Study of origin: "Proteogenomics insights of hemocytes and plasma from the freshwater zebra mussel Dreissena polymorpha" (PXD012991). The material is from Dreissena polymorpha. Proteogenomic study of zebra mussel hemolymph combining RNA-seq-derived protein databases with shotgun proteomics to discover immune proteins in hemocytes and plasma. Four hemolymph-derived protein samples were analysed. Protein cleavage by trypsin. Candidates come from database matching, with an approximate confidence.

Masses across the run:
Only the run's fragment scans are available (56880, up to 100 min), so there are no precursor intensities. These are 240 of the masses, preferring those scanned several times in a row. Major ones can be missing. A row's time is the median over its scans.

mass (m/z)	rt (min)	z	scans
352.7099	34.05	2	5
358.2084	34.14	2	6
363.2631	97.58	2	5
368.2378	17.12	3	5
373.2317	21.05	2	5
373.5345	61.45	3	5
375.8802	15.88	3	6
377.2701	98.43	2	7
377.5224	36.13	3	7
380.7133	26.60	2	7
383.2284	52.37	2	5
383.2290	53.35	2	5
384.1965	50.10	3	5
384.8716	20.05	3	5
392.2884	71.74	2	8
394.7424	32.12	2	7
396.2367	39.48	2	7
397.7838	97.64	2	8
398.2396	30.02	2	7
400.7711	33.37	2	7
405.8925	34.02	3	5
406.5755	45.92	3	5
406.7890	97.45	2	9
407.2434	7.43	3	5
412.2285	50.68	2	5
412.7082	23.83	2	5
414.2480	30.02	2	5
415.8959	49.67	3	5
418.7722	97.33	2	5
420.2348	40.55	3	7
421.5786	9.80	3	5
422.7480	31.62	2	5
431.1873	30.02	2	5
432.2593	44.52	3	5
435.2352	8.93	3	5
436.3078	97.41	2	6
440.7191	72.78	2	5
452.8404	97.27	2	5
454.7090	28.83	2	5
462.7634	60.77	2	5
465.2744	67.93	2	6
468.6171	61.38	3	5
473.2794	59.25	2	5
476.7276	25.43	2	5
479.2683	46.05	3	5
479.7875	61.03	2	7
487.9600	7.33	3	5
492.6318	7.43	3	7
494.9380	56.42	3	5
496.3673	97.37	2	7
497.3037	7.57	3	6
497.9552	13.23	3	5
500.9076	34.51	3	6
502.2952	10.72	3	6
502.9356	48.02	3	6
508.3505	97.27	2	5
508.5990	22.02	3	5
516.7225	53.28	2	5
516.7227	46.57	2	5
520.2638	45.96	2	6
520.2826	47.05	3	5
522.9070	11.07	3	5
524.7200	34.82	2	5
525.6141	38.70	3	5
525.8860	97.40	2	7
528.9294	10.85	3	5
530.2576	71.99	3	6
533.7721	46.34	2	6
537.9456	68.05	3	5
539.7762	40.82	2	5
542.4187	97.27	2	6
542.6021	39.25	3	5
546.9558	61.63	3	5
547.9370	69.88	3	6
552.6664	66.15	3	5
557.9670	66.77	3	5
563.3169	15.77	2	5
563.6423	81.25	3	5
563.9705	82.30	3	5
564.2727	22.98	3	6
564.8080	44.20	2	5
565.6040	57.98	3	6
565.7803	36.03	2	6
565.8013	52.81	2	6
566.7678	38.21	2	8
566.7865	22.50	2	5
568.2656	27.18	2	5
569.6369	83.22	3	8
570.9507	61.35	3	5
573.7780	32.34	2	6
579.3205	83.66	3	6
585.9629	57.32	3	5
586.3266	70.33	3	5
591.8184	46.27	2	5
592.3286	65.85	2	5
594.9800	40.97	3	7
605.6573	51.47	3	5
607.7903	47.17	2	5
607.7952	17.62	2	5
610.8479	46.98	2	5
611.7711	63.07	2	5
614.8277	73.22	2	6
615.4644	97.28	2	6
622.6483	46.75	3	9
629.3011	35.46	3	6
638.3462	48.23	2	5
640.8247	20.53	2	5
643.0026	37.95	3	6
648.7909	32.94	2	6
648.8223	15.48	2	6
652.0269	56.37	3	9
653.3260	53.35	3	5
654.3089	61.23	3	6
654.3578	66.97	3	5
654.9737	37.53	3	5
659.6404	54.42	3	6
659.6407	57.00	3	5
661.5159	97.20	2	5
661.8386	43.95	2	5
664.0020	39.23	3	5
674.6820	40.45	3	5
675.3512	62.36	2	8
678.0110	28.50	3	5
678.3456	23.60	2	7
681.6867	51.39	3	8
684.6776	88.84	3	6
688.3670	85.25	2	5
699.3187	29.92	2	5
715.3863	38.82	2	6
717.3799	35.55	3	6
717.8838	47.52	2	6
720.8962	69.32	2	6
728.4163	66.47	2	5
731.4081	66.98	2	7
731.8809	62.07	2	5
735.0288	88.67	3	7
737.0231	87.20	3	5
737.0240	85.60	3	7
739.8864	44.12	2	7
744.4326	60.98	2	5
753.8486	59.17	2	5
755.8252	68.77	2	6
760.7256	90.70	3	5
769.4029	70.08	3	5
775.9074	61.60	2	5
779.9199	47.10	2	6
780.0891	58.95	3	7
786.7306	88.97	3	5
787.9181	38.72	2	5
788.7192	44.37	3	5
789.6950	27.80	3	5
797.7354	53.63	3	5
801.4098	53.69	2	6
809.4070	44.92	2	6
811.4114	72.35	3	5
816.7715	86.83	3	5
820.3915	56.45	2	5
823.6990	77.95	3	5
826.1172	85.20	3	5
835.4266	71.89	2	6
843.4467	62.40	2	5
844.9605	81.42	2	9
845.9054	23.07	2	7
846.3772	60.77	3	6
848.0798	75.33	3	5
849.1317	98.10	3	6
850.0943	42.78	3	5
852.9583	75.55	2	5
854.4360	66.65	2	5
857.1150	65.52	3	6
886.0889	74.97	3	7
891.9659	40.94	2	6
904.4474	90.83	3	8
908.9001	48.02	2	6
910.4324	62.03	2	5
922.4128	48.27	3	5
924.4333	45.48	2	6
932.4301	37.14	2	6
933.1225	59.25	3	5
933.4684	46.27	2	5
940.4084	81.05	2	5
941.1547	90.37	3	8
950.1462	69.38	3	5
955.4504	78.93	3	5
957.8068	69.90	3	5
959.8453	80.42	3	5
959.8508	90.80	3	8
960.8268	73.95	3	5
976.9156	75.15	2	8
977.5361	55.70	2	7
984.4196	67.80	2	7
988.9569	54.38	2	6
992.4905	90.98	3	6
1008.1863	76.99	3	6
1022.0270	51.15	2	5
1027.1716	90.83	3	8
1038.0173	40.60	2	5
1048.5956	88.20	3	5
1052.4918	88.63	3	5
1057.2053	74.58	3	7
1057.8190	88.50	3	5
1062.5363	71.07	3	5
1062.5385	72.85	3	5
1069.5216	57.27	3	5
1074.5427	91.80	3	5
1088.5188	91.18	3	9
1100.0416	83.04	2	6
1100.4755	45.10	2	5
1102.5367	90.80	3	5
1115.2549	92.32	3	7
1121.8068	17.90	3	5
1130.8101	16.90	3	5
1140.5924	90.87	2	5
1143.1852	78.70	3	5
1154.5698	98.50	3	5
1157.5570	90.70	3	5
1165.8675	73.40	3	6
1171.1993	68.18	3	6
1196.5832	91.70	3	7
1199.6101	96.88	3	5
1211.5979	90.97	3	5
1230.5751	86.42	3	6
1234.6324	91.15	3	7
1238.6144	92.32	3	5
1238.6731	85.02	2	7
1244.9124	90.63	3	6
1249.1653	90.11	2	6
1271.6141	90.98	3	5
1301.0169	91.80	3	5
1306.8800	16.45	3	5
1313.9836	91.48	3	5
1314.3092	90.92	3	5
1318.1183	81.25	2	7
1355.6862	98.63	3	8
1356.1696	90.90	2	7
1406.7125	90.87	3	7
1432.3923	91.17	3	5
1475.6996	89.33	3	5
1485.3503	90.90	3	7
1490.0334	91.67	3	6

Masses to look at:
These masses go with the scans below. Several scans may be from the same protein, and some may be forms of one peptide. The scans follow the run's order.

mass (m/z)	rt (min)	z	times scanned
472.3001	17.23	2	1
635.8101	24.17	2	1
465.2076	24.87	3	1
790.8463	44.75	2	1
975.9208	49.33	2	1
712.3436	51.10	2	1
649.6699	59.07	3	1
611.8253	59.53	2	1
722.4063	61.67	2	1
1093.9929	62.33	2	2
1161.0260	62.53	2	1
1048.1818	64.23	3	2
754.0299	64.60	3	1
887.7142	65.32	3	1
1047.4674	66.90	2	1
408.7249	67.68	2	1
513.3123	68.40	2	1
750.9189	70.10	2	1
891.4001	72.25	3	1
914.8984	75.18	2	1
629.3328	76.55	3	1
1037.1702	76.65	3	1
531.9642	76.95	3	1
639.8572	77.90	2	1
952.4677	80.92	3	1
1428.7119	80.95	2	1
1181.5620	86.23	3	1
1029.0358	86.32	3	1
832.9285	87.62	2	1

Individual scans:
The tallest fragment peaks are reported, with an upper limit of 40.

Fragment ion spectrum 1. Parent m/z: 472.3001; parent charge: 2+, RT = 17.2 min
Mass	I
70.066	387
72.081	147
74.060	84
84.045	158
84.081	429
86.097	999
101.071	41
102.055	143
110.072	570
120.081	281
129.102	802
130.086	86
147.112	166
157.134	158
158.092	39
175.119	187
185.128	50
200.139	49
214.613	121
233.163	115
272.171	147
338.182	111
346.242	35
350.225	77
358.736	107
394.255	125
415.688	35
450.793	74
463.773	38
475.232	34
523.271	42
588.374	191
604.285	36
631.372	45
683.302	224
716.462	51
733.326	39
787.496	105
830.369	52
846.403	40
Assignment: unassigned

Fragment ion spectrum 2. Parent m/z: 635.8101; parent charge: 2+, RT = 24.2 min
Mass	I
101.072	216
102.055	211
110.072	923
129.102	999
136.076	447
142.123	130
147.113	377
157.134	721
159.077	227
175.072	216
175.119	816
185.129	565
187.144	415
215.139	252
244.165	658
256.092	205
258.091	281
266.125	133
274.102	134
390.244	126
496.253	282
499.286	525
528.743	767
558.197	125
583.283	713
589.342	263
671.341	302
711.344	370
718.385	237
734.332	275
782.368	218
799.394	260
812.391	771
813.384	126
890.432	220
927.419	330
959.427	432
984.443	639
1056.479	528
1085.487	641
Assignment: LATGDTQSSYAR via the M+1 peak (very high, 99%)
Protein: DMAP1-binding domain-containing protein (DPMN_172146, A0A9D4E2E3)
Peak annotations:
101.07 → imm. Q
136.08 → imm. Y
157.13 → a2+
175.12 → y1+
185.13 → b2+
256.09 → internal TGD-H2O
274.10 → internal TGD
496.25 → y4+
583.28 → y5+
711.34 → y6+
812.39 → y7+
927.42 → y8+
984.44 → y9+
1085.49 → y10+

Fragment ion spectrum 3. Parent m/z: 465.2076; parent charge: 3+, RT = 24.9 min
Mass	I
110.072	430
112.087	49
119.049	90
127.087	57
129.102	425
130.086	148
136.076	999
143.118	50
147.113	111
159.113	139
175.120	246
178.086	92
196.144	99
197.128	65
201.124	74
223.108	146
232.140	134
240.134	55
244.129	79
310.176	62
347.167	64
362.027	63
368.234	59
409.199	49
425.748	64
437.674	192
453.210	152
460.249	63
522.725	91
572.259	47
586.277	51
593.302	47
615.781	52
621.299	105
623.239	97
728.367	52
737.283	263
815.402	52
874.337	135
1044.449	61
Assignment: YSVGLHNC(+57.02)C(+57.02)QR (very high, 99%)
Protein: DCC-interacting protein 13-alpha (DPMN_121040, A0A9D4JP55)
Peak annotations:
110.07 → imm. H
112.09 → imm. R-NH3
136.08 → imm. Y
175.12 → y1+
223.11 → a2+
244.13 → internal SVG
437.67 → y6++
522.73 → y8++
572.26 → y9++
615.78 → y10++
623.24 → y4+
737.28 → y5+
874.34 → y6+
1044.45 → y8+

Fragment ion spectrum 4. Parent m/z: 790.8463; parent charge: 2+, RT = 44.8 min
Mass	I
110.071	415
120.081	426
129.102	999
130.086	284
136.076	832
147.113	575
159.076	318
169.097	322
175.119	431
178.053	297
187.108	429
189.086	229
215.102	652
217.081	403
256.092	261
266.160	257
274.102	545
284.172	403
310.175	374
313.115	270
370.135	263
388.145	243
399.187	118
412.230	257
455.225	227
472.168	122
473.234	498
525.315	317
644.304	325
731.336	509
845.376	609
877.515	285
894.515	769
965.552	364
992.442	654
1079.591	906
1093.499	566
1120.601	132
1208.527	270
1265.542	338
Assignment: VDTGDTFNSGNYYK (very high, 99%)
Protein: Uncharacterized protein (DPMN_096277, A0A9D4L812)
Peak annotations:
120.08 → imm. F
129.10 → y1-H2O+
130.09 → y1-NH3+
136.08 → imm. Y
147.11 → y1+
159.08 → internal TG
187.11 → a2+
189.09 → internal DT-CO
215.10 → b2+
217.08 → internal DT
256.09 → internal DTG-H2O
274.10 → internal DTG
310.18 → y2+
455.23 → y3-H2O+
473.23 → y3+
644.30 → y5+
731.34 → y6+
845.38 → y7+
992.44 → y8+
1093.50 → y9+
1208.53 → y10+
1265.54 → y11+
Further peaks fit a co-eluting peptide: GGTDGINAGQALLQHK, 2+, precursor 790.42. Ions: y2+ 284.17, b5+ 388.15, y3+ 412.23, y4+ 525.32, y8+ 894.52, y9+ 965.55, y10+ 1079.59

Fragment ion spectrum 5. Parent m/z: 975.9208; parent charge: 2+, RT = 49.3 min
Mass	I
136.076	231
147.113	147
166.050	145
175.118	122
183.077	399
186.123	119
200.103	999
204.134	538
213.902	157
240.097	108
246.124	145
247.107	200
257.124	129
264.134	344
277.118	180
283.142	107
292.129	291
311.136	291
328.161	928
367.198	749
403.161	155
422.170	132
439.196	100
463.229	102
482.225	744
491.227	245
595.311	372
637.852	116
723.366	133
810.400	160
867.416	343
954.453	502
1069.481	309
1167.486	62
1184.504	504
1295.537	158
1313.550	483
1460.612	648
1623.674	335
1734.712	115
Assignment: AQQYFEDDSGSQIDYGK (very high, 99%)
Protein: Phosphatidylinositol-glycan-specific phospholipase D (DPMN_177083, A0A9D4E841)
Peak annotations:
136.08 → imm. Y
147.11 → y1+
183.08 → b2-NH3+
186.12 → y2-H2O+
200.10 → b2+
204.13 → y2+
257.12 → internal QQ
264.13 → internal QY-CO
277.12 → internal FE
292.13 → internal QY
311.14 → b3-NH3+
328.16 → b3+
367.20 → y3+
439.20 → internal QYF
463.23 → a4+
482.23 → y4+
491.23 → b4+
595.31 → y5+
723.37 → y6+
810.40 → y7+
867.42 → y8+
954.45 → y9+
1069.48 → y10+
1167.49 → y11-NH3+
1184.50 → y11+
1295.54 → y12-H2O+
1313.55 → y12+
1460.61 → y13+
1623.67 → y14+
1734.71 → y15-NH3+

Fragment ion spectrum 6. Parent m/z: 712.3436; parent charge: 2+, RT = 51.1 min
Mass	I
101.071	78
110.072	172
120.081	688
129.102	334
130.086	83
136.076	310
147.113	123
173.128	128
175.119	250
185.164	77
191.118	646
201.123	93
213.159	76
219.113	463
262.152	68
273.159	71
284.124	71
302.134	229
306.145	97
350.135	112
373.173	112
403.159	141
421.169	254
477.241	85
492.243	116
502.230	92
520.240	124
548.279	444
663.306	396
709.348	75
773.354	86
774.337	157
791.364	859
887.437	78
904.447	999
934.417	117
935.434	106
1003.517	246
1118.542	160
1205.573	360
Assignment: AFSDVIQDANTSR (very high, 99%)
Protein: GTPase-activating Rap/Ran-GAP domain-like protein 3 (DPMN_137012, A0A9D4JEC3)
Peak annotations:
101.07 → imm. Q
120.08 → imm. F
175.12 → y1+
185.16 → internal VI-CO
191.12 → a2+
213.16 → internal VI
219.11 → b2+
262.15 → y2+
284.12 → internal SDV-H2O
302.13 → internal SDV
306.15 → b3+
350.14 → internal FSD
403.16 → b4-H2O+
421.17 → b4+
477.24 → y4+
492.24 → a5+
502.23 → b5-H2O+
520.24 → b5+
548.28 → y5+
663.31 → y6+
773.35 → y7-H2O+
774.34 → y7-NH3+
791.36 → y7+
904.45 → y8+
1003.52 → y9+
1118.54 → y10+
1205.57 → y11+

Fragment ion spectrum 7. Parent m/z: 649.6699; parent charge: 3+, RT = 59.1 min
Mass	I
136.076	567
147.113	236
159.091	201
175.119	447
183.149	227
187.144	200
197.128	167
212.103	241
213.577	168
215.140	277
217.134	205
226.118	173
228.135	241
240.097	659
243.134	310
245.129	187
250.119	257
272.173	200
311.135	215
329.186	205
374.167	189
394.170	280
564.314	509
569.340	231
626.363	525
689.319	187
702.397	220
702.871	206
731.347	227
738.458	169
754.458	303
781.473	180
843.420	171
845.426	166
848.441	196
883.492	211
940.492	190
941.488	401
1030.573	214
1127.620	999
Assignment: EQATINYPFEKGPLSPR (very high, 99%)
Protein: 4Fe-4S ferredoxin-type domain-containing protein (DPMN_010177, A0A9D4N116)
Peak annotations:
136.08 → imm. Y
175.12 → y1+
187.14 → internal TI-CO
197.13 → internal TI-H2O
215.14 → internal TI
217.13 → internal PF-CO
228.14 → y4-NH3++
240.10 → b2-H2O+
245.13 → internal PF
272.17 → y2+
311.14 → b3-H2O+
564.31 → y10++
569.34 → y5+
626.36 → y6+
702.87 → y12++
754.46 → y7+
883.49 → y8+
1030.57 → y9+
1127.62 → y10+

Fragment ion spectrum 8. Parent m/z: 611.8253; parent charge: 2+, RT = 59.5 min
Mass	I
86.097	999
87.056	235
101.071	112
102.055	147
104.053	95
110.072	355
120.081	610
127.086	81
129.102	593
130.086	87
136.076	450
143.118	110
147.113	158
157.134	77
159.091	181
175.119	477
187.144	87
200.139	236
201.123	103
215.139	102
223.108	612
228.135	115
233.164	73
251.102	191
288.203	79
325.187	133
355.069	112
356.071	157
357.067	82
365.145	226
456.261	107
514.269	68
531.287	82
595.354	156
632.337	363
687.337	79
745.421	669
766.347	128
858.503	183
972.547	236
Assignment: SYNILTENLR (very high, 99%)
Protein: non-specific serine/threonine protein kinase (DPMN_036202, A0A9D4MA99)
Peak annotations:
86.10 → imm. L/I
87.06 → imm. N
102.06 → imm. E
136.08 → imm. Y
175.12 → y1+
187.14 → internal LT-CO
200.14 → internal NI-CO
215.14 → internal LT
223.11 → a2+
228.14 → internal NI
251.10 → b2+
288.20 → y2+
365.15 → b3+
531.29 → y4+
632.34 → y5+
745.42 → y6+
858.50 → y7+
972.55 → y8+

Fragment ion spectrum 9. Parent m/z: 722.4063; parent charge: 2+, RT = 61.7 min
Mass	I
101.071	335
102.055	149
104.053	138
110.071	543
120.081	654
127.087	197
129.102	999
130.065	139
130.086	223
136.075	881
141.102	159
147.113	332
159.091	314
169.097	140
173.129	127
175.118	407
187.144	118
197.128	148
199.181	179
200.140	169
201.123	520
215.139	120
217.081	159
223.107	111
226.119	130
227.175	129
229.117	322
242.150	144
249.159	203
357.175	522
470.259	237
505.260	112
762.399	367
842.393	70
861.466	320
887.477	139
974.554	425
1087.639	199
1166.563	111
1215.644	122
Assignment: DLQIIVGSIKDDK (very high, 99%)
Protein: non-specific serine/threonine protein kinase (DPMN_036202, A0A9D4MA99)
Peak annotations:
101.07 → imm. Q
129.10 → y1-H2O+
130.09 → y1-NH3+
147.11 → y1+
201.12 → a2+
229.12 → b2+
357.18 → b3+
470.26 → b4+
505.26 → y4+
762.40 → y7+
861.47 → y8+
974.55 → y9+
1087.64 → y10+

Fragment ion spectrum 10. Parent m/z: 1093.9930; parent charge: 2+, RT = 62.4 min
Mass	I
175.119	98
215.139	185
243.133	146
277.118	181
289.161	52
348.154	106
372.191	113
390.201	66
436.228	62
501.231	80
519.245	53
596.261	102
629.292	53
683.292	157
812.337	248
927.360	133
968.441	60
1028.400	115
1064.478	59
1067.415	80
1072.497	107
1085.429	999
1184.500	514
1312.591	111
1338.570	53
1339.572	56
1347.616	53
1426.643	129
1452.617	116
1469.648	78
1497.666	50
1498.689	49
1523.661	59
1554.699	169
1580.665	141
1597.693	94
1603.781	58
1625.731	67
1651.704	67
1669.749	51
Assignment: no confident match

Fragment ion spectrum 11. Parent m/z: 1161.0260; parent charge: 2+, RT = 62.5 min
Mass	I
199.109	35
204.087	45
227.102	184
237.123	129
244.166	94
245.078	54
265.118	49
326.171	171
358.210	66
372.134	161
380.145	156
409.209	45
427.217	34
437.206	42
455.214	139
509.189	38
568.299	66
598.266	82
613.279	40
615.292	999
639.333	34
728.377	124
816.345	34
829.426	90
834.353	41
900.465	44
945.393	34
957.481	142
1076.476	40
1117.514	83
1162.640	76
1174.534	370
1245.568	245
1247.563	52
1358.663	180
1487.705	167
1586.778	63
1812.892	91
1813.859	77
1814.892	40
Assignment: TYDEPEVELAGC(+57.02)GATLPC(+57.02)NPK (very high, 99%)
Protein: Lysosomal dipeptide transporter MFSD1 (DPMN_141177, A0A9D4G961)
Peak annotations:
199.11 → internal EP-CO
227.10 → internal EP
237.12 → a2+
244.17 → y2+
245.08 → internal DE
265.12 → b2+
326.17 → internal PEV
358.21 → y3+
372.13 → internal PC(+57.02)N
380.15 → b3+
455.21 → internal EPEV
509.19 → b4+
568.30 → internal PEVEL
598.27 → y5-NH3+
615.29 → y5+
639.33 → internal PEVELA
728.38 → y6+
816.35 → b7-H2O+
829.43 → y7+
834.35 → b7+
900.47 → y8+
945.39 → b8-H2O+
957.48 → y9+
1076.48 → b9+
1117.51 → y10+
1174.53 → y11+
1245.57 → y12+
1358.66 → y13+
1487.71 → y14+
1586.78 → y15+

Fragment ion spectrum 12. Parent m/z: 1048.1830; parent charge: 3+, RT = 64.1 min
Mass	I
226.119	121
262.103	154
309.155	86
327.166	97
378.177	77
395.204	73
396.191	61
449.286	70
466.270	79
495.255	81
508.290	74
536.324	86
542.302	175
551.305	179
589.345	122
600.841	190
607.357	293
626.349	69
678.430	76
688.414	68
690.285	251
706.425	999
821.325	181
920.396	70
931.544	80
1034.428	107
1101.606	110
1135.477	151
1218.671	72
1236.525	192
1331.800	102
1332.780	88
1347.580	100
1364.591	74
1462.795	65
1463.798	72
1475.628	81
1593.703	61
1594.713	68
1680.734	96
Assignment: VVIHSAVPQTSVLMSTQQTTNVMHAGYDQ (low, 50%); alternatively VVIHSAVPQTSVIMSTQQTTNVMHAGYDQ (low, 50%)
These differ only by I and L, which have the same mass.
Protein: Uncharacterized protein (DPMN_116174, A0A9D4QUH1)
Peak annotations, assuming the first:
226.12 → internal PQ
262.10 → y2+
309.16 → internal PQT-H2O
327.17 → internal PQT
395.20 → internal HSAV
449.29 → b4+
466.27 → b9++
508.29 → b10-NH3++
536.32 → b5+
551.31 → b11-H2O++
589.35 → b6-H2O+
600.84 → b12-H2O++
607.36 → b6+
626.35 → internal PQTSVL
678.43 → a7+
688.41 → b7-H2O+
690.29 → y6+
706.43 → b7+
821.33 → y7+
920.40 → y8+
931.54 → b9+
1034.43 → y9+
1101.61 → b11-H2O+
1135.48 → y10+
1218.67 → b12+
1236.53 → y11+
1347.58 → y12-NH3+
1364.59 → y12+
1462.80 → b14+
1463.80 → b14+ isotope
1475.63 → y13-NH3+
1593.70 → y14+
1594.71 → y14+ isotope
1680.73 → y15+

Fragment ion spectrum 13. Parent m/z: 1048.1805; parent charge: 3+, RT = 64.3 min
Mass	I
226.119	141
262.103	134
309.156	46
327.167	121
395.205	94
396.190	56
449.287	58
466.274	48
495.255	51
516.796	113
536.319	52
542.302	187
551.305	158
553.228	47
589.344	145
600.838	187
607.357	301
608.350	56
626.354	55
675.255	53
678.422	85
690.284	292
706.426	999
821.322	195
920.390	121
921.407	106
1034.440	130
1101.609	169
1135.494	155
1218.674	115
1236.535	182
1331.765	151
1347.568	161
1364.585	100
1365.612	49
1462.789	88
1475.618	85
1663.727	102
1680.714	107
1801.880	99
Assignment: VVIHSAVPQTSVLMSTQQTTNVMHAGYDQ (low, 50%); alternatively VVIHSAVPQTSVIMSTQQTTNVMHAGYDQ (low, 50%)
These differ only by I and L, which have the same mass.
Protein: Uncharacterized protein (DPMN_116174, A0A9D4QUH1)
Peak annotations, assuming the first:
226.12 → internal PQ
262.10 → y2+
309.16 → internal PQT-H2O
327.17 → internal PQT
395.21 → internal HSAV
449.29 → b4+
466.27 → b9++
516.80 → b10++
536.32 → b5+
551.31 → b11-H2O++
553.23 → y5+
589.34 → b6-H2O+
600.84 → b12-H2O++
607.36 → b6+
626.35 → internal PQTSVL
690.28 → y6+
706.43 → b7+
821.32 → y7+
920.39 → y8+
1034.44 → y9+
1101.61 → b11-H2O+
1135.49 → y10+
1218.67 → b12+
1236.54 → y11+
1331.77 → b13+
1347.57 → y12-NH3+
1364.59 → y12+
1462.79 → b14+
1475.62 → y13-NH3+
1663.73 → y15-NH3+
1680.71 → y15+

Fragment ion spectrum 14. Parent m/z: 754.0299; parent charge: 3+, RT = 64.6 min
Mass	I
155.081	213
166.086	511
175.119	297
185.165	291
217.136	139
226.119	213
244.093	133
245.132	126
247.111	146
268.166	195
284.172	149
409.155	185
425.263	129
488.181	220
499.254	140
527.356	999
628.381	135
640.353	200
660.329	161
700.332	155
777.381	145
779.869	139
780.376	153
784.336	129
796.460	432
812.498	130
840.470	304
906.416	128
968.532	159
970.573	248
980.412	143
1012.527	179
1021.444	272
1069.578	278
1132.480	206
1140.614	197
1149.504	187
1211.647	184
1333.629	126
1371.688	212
Assignment: VM(+15.99)SAQNELC(+57.02)AATQSLSQHLR (very high, 99%)
Protein: DCC-interacting protein 13-alpha (DPMN_121040, A0A9D4JP55)
Peak annotations:
175.12 → y1+
247.11 → b2+
425.26 → y3+
640.35 → y5+
840.47 → y7+
968.53 → y8+
1069.58 → y9+
1140.61 → y10+
1211.65 → y11+
1371.69 → y12+

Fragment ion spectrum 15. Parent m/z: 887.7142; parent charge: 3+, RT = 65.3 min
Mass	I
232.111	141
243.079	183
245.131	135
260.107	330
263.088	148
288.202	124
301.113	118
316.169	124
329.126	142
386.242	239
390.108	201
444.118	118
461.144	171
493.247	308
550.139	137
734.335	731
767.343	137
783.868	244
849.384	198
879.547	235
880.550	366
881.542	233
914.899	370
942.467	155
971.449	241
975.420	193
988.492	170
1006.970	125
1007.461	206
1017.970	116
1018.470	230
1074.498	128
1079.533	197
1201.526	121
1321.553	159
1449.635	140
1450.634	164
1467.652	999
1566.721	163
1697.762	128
Assignment: VC(+57.02)C(+57.02)NDALMMVPFSERDQDSC(+57.02)VK (high, 90%)
Protein: Uncharacterized protein (DPMN_116174, A0A9D4QUH1)
Peak annotations:
232.11 → a2+
245.13 → internal LM
260.11 → b2+
263.09 → internal MM
301.11 → internal NDA
316.17 → internal ALM
390.11 → internal C(+57.02)ND
461.14 → internal C(+57.02)NDA
493.25 → y4+
550.14 → internal C(+57.02)C(+57.02)ND
734.34 → y12++
783.87 → y13++
849.38 → y14++
914.90 → y15++
971.45 → y16++
1006.97 → y17++
1007.46 → y8+
1201.53 → y20++
1449.64 → y12-H2O+
1450.63 → y12-NH3+
1467.65 → y12+
1566.72 → y13+
1697.76 → y14+

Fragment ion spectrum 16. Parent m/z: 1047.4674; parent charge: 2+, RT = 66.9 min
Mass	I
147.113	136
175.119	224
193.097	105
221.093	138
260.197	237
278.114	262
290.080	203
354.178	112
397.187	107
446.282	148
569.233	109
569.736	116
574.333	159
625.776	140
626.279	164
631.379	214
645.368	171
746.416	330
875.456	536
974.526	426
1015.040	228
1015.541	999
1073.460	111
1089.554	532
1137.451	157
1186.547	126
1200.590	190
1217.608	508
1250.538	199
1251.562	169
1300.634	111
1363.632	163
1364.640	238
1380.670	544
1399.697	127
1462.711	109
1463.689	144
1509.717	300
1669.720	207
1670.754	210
Assignment: GYGFC(+57.02)EYQDVETAQSALR (very high, 99%)
Protein: RRM domain-containing protein (DPMN_128409, A0A9D4K041)
Peak annotations:
175.12 → y1+
193.10 → a2+
221.09 → b2+
278.11 → b3+
290.08 → internal C(+57.02)E
574.33 → y5+
645.37 → y6+
746.42 → y7+
875.46 → y8+
974.53 → y9+
1089.55 → y10+
1200.59 → y11-NH3+
1217.61 → y11+
1380.67 → y12+
1509.72 → y13+

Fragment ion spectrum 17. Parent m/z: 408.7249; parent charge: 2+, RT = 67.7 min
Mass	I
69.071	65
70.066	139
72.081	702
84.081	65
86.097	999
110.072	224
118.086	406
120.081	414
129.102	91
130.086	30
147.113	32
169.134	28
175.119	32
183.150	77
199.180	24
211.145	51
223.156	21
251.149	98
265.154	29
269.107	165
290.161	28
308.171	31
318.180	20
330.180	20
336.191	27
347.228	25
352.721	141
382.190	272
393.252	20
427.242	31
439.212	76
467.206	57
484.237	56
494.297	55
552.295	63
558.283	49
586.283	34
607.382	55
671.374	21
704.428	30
Assignment: IMHLGFV (moderate, 75%); alternatively other (very low, 25%)
Protein: Sulfide:quinone oxidoreductase, mitochondrial (DPMN_095651, A0A9D4L8D0), if the peptide is right
Peak annotations:
72.08 → imm. V
86.10 → imm. L/I
110.07 → imm. H
118.09 → y1+
120.08 → imm. F
223.16 → internal HL-CO
251.15 → internal HL
265.15 → y2+
269.11 → internal MH
308.17 → internal HLG
318.18 → internal LGF
382.19 → b3+
439.21 → internal MHLG
552.30 → b5+

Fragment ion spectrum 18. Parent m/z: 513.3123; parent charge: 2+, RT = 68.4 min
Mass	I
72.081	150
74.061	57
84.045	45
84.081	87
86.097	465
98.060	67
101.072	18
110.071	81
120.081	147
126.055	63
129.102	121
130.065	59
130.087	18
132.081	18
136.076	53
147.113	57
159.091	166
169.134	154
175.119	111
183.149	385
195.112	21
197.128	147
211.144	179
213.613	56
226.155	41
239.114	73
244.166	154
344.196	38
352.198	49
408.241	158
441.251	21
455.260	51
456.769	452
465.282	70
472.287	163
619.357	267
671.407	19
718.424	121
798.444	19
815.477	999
Assignment: LPPVFPLSR (high, 95%)
Protein: 2-hydroxyacyl-CoA lyase 2 (DPMN_187133, A0A9D4DQY9)
Peak annotations:
72.08 → imm. V
86.10 → imm. L/I
120.08 → imm. F
169.13 → internal PV-CO
175.12 → y1+
183.15 → a2+
195.11 → internal PP
197.13 → internal PV
211.14 → b2+
344.20 → internal PVF
408.24 → y7++
441.25 → internal PPVF
455.26 → y4-NH3+
456.77 → y8++
472.29 → y4+
619.36 → y5+
718.42 → y6+
798.44 → y7-NH3+
815.48 → y7+

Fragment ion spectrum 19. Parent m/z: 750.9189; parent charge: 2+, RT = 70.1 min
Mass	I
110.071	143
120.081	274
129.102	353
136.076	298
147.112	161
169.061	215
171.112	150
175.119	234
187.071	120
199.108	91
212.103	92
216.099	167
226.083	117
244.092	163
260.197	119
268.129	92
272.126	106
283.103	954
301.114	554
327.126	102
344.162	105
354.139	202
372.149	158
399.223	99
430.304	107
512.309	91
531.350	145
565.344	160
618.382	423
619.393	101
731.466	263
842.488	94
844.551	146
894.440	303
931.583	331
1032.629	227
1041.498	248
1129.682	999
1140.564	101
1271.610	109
Assignment: EGNAPTSLISTGLLK (very high, 99%)
Protein: GTPase-activating Rap/Ran-GAP domain-like protein 3 (DPMN_137012, A0A9D4JEC3)
Peak annotations:
129.10 → y1-H2O+
147.11 → y1+
169.06 → b2-H2O+
171.11 → internal GL
187.07 → b2+
199.11 → internal PT
260.20 → y2+
283.10 → b3-H2O+
301.11 → b3+
354.14 → b4-H2O+
372.15 → b4+
399.22 → internal PTSL
430.30 → y4+
512.31 → internal PTSLI
531.35 → y5+
565.34 → y11++
618.38 → y6+
731.47 → y7+
844.55 → y8+
931.58 → y9+
1032.63 → y10+
1129.68 → y11+

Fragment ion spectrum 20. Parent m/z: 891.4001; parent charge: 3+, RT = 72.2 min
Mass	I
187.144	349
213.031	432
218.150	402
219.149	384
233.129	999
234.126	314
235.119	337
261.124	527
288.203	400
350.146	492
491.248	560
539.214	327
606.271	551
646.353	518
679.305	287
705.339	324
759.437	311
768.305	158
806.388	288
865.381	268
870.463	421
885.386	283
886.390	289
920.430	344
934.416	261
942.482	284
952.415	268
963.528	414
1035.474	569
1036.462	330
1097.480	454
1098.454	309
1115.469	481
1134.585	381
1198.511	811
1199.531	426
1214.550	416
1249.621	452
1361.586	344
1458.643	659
Assignment: TLDPHDWSYVPYYDNTVDGTDAK (very high, 99%)
Protein: Glycogen debranching enzyme C-terminal domain-containing protein (DPMN_157317, A0A9D4EF75)
Peak annotations:
187.14 → a2+
218.15 → y2+
233.13 → internal PY-CO
235.12 → internal PH
261.12 → internal PY
350.15 → internal DPH
491.25 → y5+
539.21 → internal PYYD
606.27 → y6+
679.31 → b6+
705.34 → y7+
806.39 → y8+
865.38 → b7+
885.39 → p-H2O+++
920.43 → y9+
934.42 → b8-H2O+
952.42 → b8+
1035.47 → y10+
1097.48 → b9-H2O+
1115.47 → b9+
1198.51 → y11+
1214.55 → b10+
1361.59 → y12+
1458.64 → y13+

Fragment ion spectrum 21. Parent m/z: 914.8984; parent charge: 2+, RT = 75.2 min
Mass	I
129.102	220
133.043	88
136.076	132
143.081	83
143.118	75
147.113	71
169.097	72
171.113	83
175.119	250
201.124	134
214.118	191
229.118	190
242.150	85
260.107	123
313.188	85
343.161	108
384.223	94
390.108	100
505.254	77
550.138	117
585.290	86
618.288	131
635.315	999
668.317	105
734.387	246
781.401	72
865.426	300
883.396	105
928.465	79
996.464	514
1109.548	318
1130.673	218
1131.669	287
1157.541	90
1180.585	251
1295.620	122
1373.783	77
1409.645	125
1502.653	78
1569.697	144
Compared with scan 15, this peptide measures about 832.34 Da lighter. Shared peaks include that scan's b2+. Moved by the same mass: that scan's y8+ to 175.12 (y1+ here), y12+ to 635.32 (y5+ here), y13+ to 734.39 (y6+ here), y14+ to 865.43 (y7+ here).
Assignment: VC(+57.02)C(+57.02)NDALMMVPFSER (very high, 99%)
Protein: Uncharacterized protein (DPMN_116174, A0A9D4QUH1)
Peak annotations:
133.04 → imm. C(cam)
175.12 → y1+
260.11 → b2+
390.11 → internal C(+57.02)ND
550.14 → internal C(+57.02)C(+57.02)ND
618.29 → y5-NH3+
635.32 → y5+
734.39 → y6+
865.43 → y7+
996.46 → y8+
1109.55 → y9+
1180.59 → y10+
1295.62 → y11+
1409.65 → y12+
1569.70 → y13+

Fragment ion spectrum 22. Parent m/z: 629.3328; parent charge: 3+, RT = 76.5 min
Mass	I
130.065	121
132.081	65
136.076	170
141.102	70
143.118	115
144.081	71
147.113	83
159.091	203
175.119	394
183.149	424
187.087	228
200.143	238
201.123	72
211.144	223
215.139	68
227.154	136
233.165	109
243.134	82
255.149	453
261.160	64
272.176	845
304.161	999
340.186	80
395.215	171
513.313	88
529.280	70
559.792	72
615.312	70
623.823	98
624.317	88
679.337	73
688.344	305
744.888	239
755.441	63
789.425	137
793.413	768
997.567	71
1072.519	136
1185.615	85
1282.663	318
Assignment: WIPLEQTLDTLRDER via the M+1 peak (very high, 99%)
Protein: non-specific serine/threonine protein kinase (DPMN_036202, A0A9D4MA99)
Peak annotations:
159.09 → imm. W
175.12 → y1+
183.15 → internal IP-CO
211.14 → internal IP
215.14 → internal TL
243.13 → internal LE
272.18 → a2+
304.16 → y2+
340.19 → internal PLE
395.22 → y6++
529.28 → y13+++
559.79 → y9++
615.31 → y10-NH3++
623.82 → y10++
679.34 → y11-H2O++
688.34 → y11++
744.89 → y12++
789.43 → y6+
793.41 → y13++

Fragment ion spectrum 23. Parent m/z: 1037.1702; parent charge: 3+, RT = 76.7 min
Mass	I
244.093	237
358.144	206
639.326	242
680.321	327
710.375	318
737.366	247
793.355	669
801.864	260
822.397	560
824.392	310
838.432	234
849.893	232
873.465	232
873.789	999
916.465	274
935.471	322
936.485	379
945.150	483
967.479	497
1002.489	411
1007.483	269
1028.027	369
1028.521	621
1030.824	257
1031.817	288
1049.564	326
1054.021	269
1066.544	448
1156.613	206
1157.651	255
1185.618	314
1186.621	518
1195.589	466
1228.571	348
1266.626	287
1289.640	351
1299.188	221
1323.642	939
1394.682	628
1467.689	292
Assignment: QDPSTLIHHESPMELAGAEVEQATDYIK (high, 90%)
Protein: Uncharacterized protein (DPMN_099598, A0A9D4LF84)
Peak annotations:
244.09 → b2+
358.14 → internal PME
639.33 → y5+
710.38 → y6+
793.36 → b14-NH3++
801.86 → b14++
838.43 → y7+
849.89 → b15-NH3++
967.48 → y8+
1066.54 → y9+
1195.59 → y10+
1228.57 → b11-NH3+
1266.63 → y11+
1323.64 → y12+
1394.68 → y13+

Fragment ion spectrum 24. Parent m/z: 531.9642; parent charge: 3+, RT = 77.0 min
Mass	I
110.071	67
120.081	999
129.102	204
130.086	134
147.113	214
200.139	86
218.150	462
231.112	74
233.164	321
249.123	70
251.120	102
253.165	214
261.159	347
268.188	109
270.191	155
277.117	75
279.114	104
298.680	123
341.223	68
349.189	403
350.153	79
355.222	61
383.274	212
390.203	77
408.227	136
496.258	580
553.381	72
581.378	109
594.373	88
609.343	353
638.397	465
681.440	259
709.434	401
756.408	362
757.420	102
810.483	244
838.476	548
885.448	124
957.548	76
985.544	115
Assignment: LRLPTGAEFLFMAK (very high, 99%)
Protein: Uncharacterized protein (DPMN_099598, A0A9D4LF84)
Peak annotations:
120.08 → imm. F
129.10 → y1-H2O+
130.09 → y1-NH3+
147.11 → y1+
200.14 → y2-H2O+
218.15 → y2+
233.16 → internal FL-CO
249.12 → internal EF-CO
251.12 → internal FM-CO
253.17 → b2-NH3+
261.16 → internal FL
270.19 → b2+
277.12 → internal EF
279.11 → internal FM
349.19 → y3+
350.15 → internal FMA
355.22 → b7++
383.27 → b3+
390.20 → internal EFL
408.23 → internal FLF
496.26 → y4+
553.38 → a5+
581.38 → b5+
609.34 → y5+
638.40 → b6+
681.44 → a7+
709.43 → b7+
756.41 → y6+
810.48 → a8+
838.48 → b8+
885.45 → y7+
957.55 → a9+
985.54 → b9+

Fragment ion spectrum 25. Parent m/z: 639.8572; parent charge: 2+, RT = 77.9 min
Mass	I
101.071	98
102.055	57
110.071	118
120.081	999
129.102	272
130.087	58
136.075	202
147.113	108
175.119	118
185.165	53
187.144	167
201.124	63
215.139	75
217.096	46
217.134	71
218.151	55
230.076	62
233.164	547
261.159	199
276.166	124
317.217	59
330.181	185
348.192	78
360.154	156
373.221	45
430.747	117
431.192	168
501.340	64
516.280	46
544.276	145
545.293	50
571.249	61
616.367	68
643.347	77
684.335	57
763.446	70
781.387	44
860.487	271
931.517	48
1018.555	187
Assignment: LFSAPFDALVAK (very high, 99%)
Protein: Transportin-3 (DPMN_045302, A0A9D4D7K0)
Peak annotations:
120.08 → imm. F
129.10 → y1-H2O+
130.09 → y1-NH3+
147.11 → y1+
201.12 → y2-NH3+
218.15 → y2+
233.16 → a2+
261.16 → b2+
317.22 → y3+
330.18 → b3-H2O+
348.19 → b3+
360.15 → internal PFD
430.75 → y8++
431.19 → internal APFD
501.34 → y5+
516.28 → b5+
544.28 → internal PFDAL
616.37 → y6+
643.35 → internal PFDALV
860.49 → y8+
931.52 → y9+
1018.56 → y10+

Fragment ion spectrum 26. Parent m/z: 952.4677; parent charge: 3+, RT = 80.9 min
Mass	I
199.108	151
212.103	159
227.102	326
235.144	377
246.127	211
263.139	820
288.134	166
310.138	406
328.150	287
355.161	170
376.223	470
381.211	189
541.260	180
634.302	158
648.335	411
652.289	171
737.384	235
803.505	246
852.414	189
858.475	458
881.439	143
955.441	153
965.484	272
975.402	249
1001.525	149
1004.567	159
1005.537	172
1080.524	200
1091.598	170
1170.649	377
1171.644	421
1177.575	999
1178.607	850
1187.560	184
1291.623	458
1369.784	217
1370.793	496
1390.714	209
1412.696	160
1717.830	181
Assignment: VYIVYGDASGIPETVNPDLDNLESFK (high, 90%)
Protein: Phosphatidylinositol-glycan-specific phospholipase D (DPMN_177083, A0A9D4E841)
Peak annotations:
235.14 → a2+
263.14 → b2+
310.14 → internal PET-H2O
328.15 → internal PET
376.22 → b3+
381.21 → y3+
541.26 → internal PETVN
737.38 → y6+
852.41 → y7+
881.44 → b8+
965.48 → y8+
1080.52 → y9+
1177.58 → y10+
1291.62 → y11+
1717.83 → y15+

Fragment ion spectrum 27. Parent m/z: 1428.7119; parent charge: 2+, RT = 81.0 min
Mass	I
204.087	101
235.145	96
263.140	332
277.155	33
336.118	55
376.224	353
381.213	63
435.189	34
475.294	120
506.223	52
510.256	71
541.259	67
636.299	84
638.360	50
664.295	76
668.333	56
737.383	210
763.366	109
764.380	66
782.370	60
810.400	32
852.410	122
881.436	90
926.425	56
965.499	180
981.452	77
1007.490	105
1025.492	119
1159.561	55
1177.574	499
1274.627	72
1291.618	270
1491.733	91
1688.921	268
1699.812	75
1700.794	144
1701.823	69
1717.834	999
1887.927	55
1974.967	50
Assignment: VYIVYGDASGIPETVNPDLDNLESFK via the M+1 peak (very high, 99%)
Protein: Phosphatidylinositol-glycan-specific phospholipase D (DPMN_177083, A0A9D4E841)
Peak annotations:
235.15 → a2+
263.14 → b2+
277.16 → y2-NH3+
336.12 → internal YGD
376.22 → b3+
381.21 → y3+
435.19 → internal VYGD
475.29 → b4+
510.26 → y4+
541.26 → internal PETVN
638.36 → b5+
737.38 → y6+
810.40 → b7+
852.41 → y7+
881.44 → b8+
965.50 → y8+
1007.49 → b10-H2O+
1025.49 → b10+
1159.56 → y10-H2O+
1177.57 → y10+
1291.62 → y11+
1491.73 → y13+
1699.81 → y15-H2O+
1700.79 → y15-NH3+
1717.83 → y15+
1887.93 → y17+
1974.97 → y18+

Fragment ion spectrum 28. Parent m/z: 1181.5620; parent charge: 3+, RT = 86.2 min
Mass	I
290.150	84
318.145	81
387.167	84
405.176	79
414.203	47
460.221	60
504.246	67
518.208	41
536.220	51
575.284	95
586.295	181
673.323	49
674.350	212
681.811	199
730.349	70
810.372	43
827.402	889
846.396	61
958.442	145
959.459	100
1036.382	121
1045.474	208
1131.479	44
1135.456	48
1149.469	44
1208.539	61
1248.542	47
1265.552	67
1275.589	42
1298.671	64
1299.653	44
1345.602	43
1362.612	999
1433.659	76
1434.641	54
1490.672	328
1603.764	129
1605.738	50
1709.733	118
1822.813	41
Assignment: LGDAFAVGDLNSDGFDDLVIGAP(+15.99)GYSMPGSPQEGR via the M+2 peak (high, 90%)
Protein: Phosphatidylinositol-glycan-specific phospholipase D (DPMN_177083, A0A9D4E841)
Peak annotations:
290.15 → internal AFA
405.18 → internal DAFA
414.20 → y8++
504.25 → b5+
575.28 → b6+
586.30 → y5+
673.32 → y6+
674.35 → b7+
730.35 → y7+
810.37 → y16++
827.40 → y8+
846.40 → b9+
958.44 → y9+
1045.47 → y10+
1208.54 → y11+
1248.54 → y12-NH3+
1265.55 → y12+
1275.59 → b13+
1709.73 → b17+
1822.81 → b18+

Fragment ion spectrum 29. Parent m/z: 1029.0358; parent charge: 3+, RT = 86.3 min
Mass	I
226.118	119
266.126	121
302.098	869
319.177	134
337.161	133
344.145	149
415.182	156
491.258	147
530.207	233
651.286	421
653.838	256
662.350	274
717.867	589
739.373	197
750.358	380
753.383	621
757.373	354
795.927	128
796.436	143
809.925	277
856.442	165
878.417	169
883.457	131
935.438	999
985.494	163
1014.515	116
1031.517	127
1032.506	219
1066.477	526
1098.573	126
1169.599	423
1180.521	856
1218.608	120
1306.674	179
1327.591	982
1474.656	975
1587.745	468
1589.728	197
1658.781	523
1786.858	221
Assignment: unassigned

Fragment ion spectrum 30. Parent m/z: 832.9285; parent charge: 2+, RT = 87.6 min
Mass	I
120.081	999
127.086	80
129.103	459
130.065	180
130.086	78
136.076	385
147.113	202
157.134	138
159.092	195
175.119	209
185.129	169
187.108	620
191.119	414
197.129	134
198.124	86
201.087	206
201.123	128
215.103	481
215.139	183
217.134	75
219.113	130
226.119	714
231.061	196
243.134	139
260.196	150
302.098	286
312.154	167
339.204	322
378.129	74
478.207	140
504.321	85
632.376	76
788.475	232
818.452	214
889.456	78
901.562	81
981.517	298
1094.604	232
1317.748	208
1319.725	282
Assignment: DVMPQIYWQMLLK (very high, 99%)
Protein: Sulfide:quinone oxidoreductase, mitochondrial (DPMN_095651, A0A9D4L8D0)
Peak annotations:
129.10 → y1-H2O+
130.09 → y1-NH3+
136.08 → imm. Y
147.11 → y1+
159.09 → imm. W
187.11 → a2+
215.10 → b2+
260.20 → y2+
339.20 → internal PQI
478.21 → internal YWQ
504.32 → y4+
632.38 → y5+
818.45 → y6+
981.52 → y7+
1094.60 → y8+
1319.73 → y10+

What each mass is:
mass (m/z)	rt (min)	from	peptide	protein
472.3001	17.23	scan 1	unlabelled	-
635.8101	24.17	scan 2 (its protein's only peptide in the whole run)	LATGDTQSSYAR via the M+1 peak	DMAP1-binding domain-containing protein (A0A9D4E2E3) (rests on one peptide)
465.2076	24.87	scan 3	YSVGLHNC(+57.02)C(+57.02)QR	DCC-interacting protein 13-alpha (A0A9D4JP55)
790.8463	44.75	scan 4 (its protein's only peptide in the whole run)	VDTGDTFNSGNYYK	Uncharacterized protein (A0A9D4L812) (rests on one peptide)
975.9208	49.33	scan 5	AQQYFEDDSGSQIDYGK	Phosphatidylinositol-glycan-specific phospholipase D (A0A9D4E841)
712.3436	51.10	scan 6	AFSDVIQDANTSR	GTPase-activating Rap/Ran-GAP domain-like protein 3 (A0A9D4JEC3)
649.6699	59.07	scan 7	EQATINYPFEKGPLSPR	4Fe-4S ferredoxin-type domain-containing protein (A0A9D4N116)
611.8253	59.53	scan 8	SYNILTENLR	non-specific serine/threonine protein kinase (A0A9D4MA99)
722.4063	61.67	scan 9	DLQIIVGSIKDDK	non-specific serine/threonine protein kinase (A0A9D4MA99)
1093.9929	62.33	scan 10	unlabelled	-
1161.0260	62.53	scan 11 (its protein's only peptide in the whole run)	TYDEPEVELAGC(+57.02)GATLPC(+57.02)NPK	Lysosomal dipeptide transporter MFSD1 (A0A9D4G961) (rests on one peptide)
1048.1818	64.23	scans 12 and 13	VVIHSAVPQTSVLMSTQQTTNVMHAGYDQ (I or L uncertain)	Uncharacterized protein (A0A9D4QUH1)
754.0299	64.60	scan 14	VM(+15.99)SAQNELC(+57.02)AATQSLSQHLR	DCC-interacting protein 13-alpha (A0A9D4JP55)
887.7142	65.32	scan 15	VC(+57.02)C(+57.02)NDALMMVPFSERDQDSC(+57.02)VK	Uncharacterized protein (A0A9D4QUH1)
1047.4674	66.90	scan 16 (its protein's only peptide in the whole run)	GYGFC(+57.02)EYQDVETAQSALR	RRM domain-containing protein (A0A9D4K041) (rests on one peptide)
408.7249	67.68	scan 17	IMHLGFV (uncertain)	Sulfide:quinone oxidoreductase, mitochondrial (A0A9D4L8D0), if the peptide is right
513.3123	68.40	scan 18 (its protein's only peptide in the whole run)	LPPVFPLSR	2-hydroxyacyl-CoA lyase 2 (A0A9D4DQY9) (rests on one peptide)
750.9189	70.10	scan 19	EGNAPTSLISTGLLK	GTPase-activating Rap/Ran-GAP domain-like protein 3 (A0A9D4JEC3)
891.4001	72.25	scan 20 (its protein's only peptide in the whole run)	TLDPHDWSYVPYYDNTVDGTDAK	Glycogen debranching enzyme C-terminal domain-containing protein (A0A9D4EF75) (rests on one peptide)
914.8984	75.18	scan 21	VC(+57.02)C(+57.02)NDALMMVPFSER	Uncharacterized protein (A0A9D4QUH1)
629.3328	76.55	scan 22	WIPLEQTLDTLRDER via the M+1 peak	non-specific serine/threonine protein kinase (A0A9D4MA99)
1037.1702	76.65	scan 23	QDPSTLIHHESPMELAGAEVEQATDYIK	Uncharacterized protein (A0A9D4LF84)
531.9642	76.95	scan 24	LRLPTGAEFLFMAK	Uncharacterized protein (A0A9D4LF84)
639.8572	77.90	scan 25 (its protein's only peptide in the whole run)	LFSAPFDALVAK	Transportin-3 (A0A9D4D7K0) (rests on one peptide)
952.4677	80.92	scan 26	VYIVYGDASGIPETVNPDLDNLESFK	Phosphatidylinositol-glycan-specific phospholipase D (A0A9D4E841)
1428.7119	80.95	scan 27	VYIVYGDASGIPETVNPDLDNLESFK via the M+1 peak	Phosphatidylinositol-glycan-specific phospholipase D (A0A9D4E841)
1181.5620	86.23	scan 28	LGDAFAVGDLNSDGFDDLVIGAP(+15.99)GYSMPGSPQEGR via the M+2 peak	Phosphatidylinositol-glycan-specific phospholipase D (A0A9D4E841)
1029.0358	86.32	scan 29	unlabelled	-
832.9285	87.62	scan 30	DVMPQIYWQMLLK	Sulfide:quinone oxidoreductase, mitochondrial (A0A9D4L8D0)

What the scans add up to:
- Scans 3 and 14: 2 peptides of DCC-interacting protein 13-alpha (DPMN_121040, A0A9D4JP55). These scans cover residues 32-62 of its 643 residues.
- Scans 5, 26, 27 and 28: 3 peptides of Phosphatidylinositol-glycan-specific phospholipase D (DPMN_177083, A0A9D4E841). These scans cover residues 51-67 and 409-469 of its 550 residues.
- Scans 6 and 19: 2 peptides of GTPase-activating Rap/Ran-GAP domain-like protein 3 (DPMN_137012, A0A9D4JEC3). These scans cover residues 450-462 and 486-500 of its 858 residues.
- Scans 8, 9 and 22: 3 peptides of non-specific serine/threonine protein kinase (DPMN_036202, A0A9D4MA99). These scans cover residues 28-40, 61-70 and 474-488 of its 940 residues.
- Scans 12, 13, 15 and 21: 3 peptides of Uncharacterized protein (DPMN_116174, A0A9D4QUH1). These scans cover residues 61-82 and 126-154 of its 154 residues.
- Scans 23 and 24: 2 peptides of Uncharacterized protein (DPMN_099598, A0A9D4LF84). These scans cover residues 13-40 and 47-60 of its 79 residues.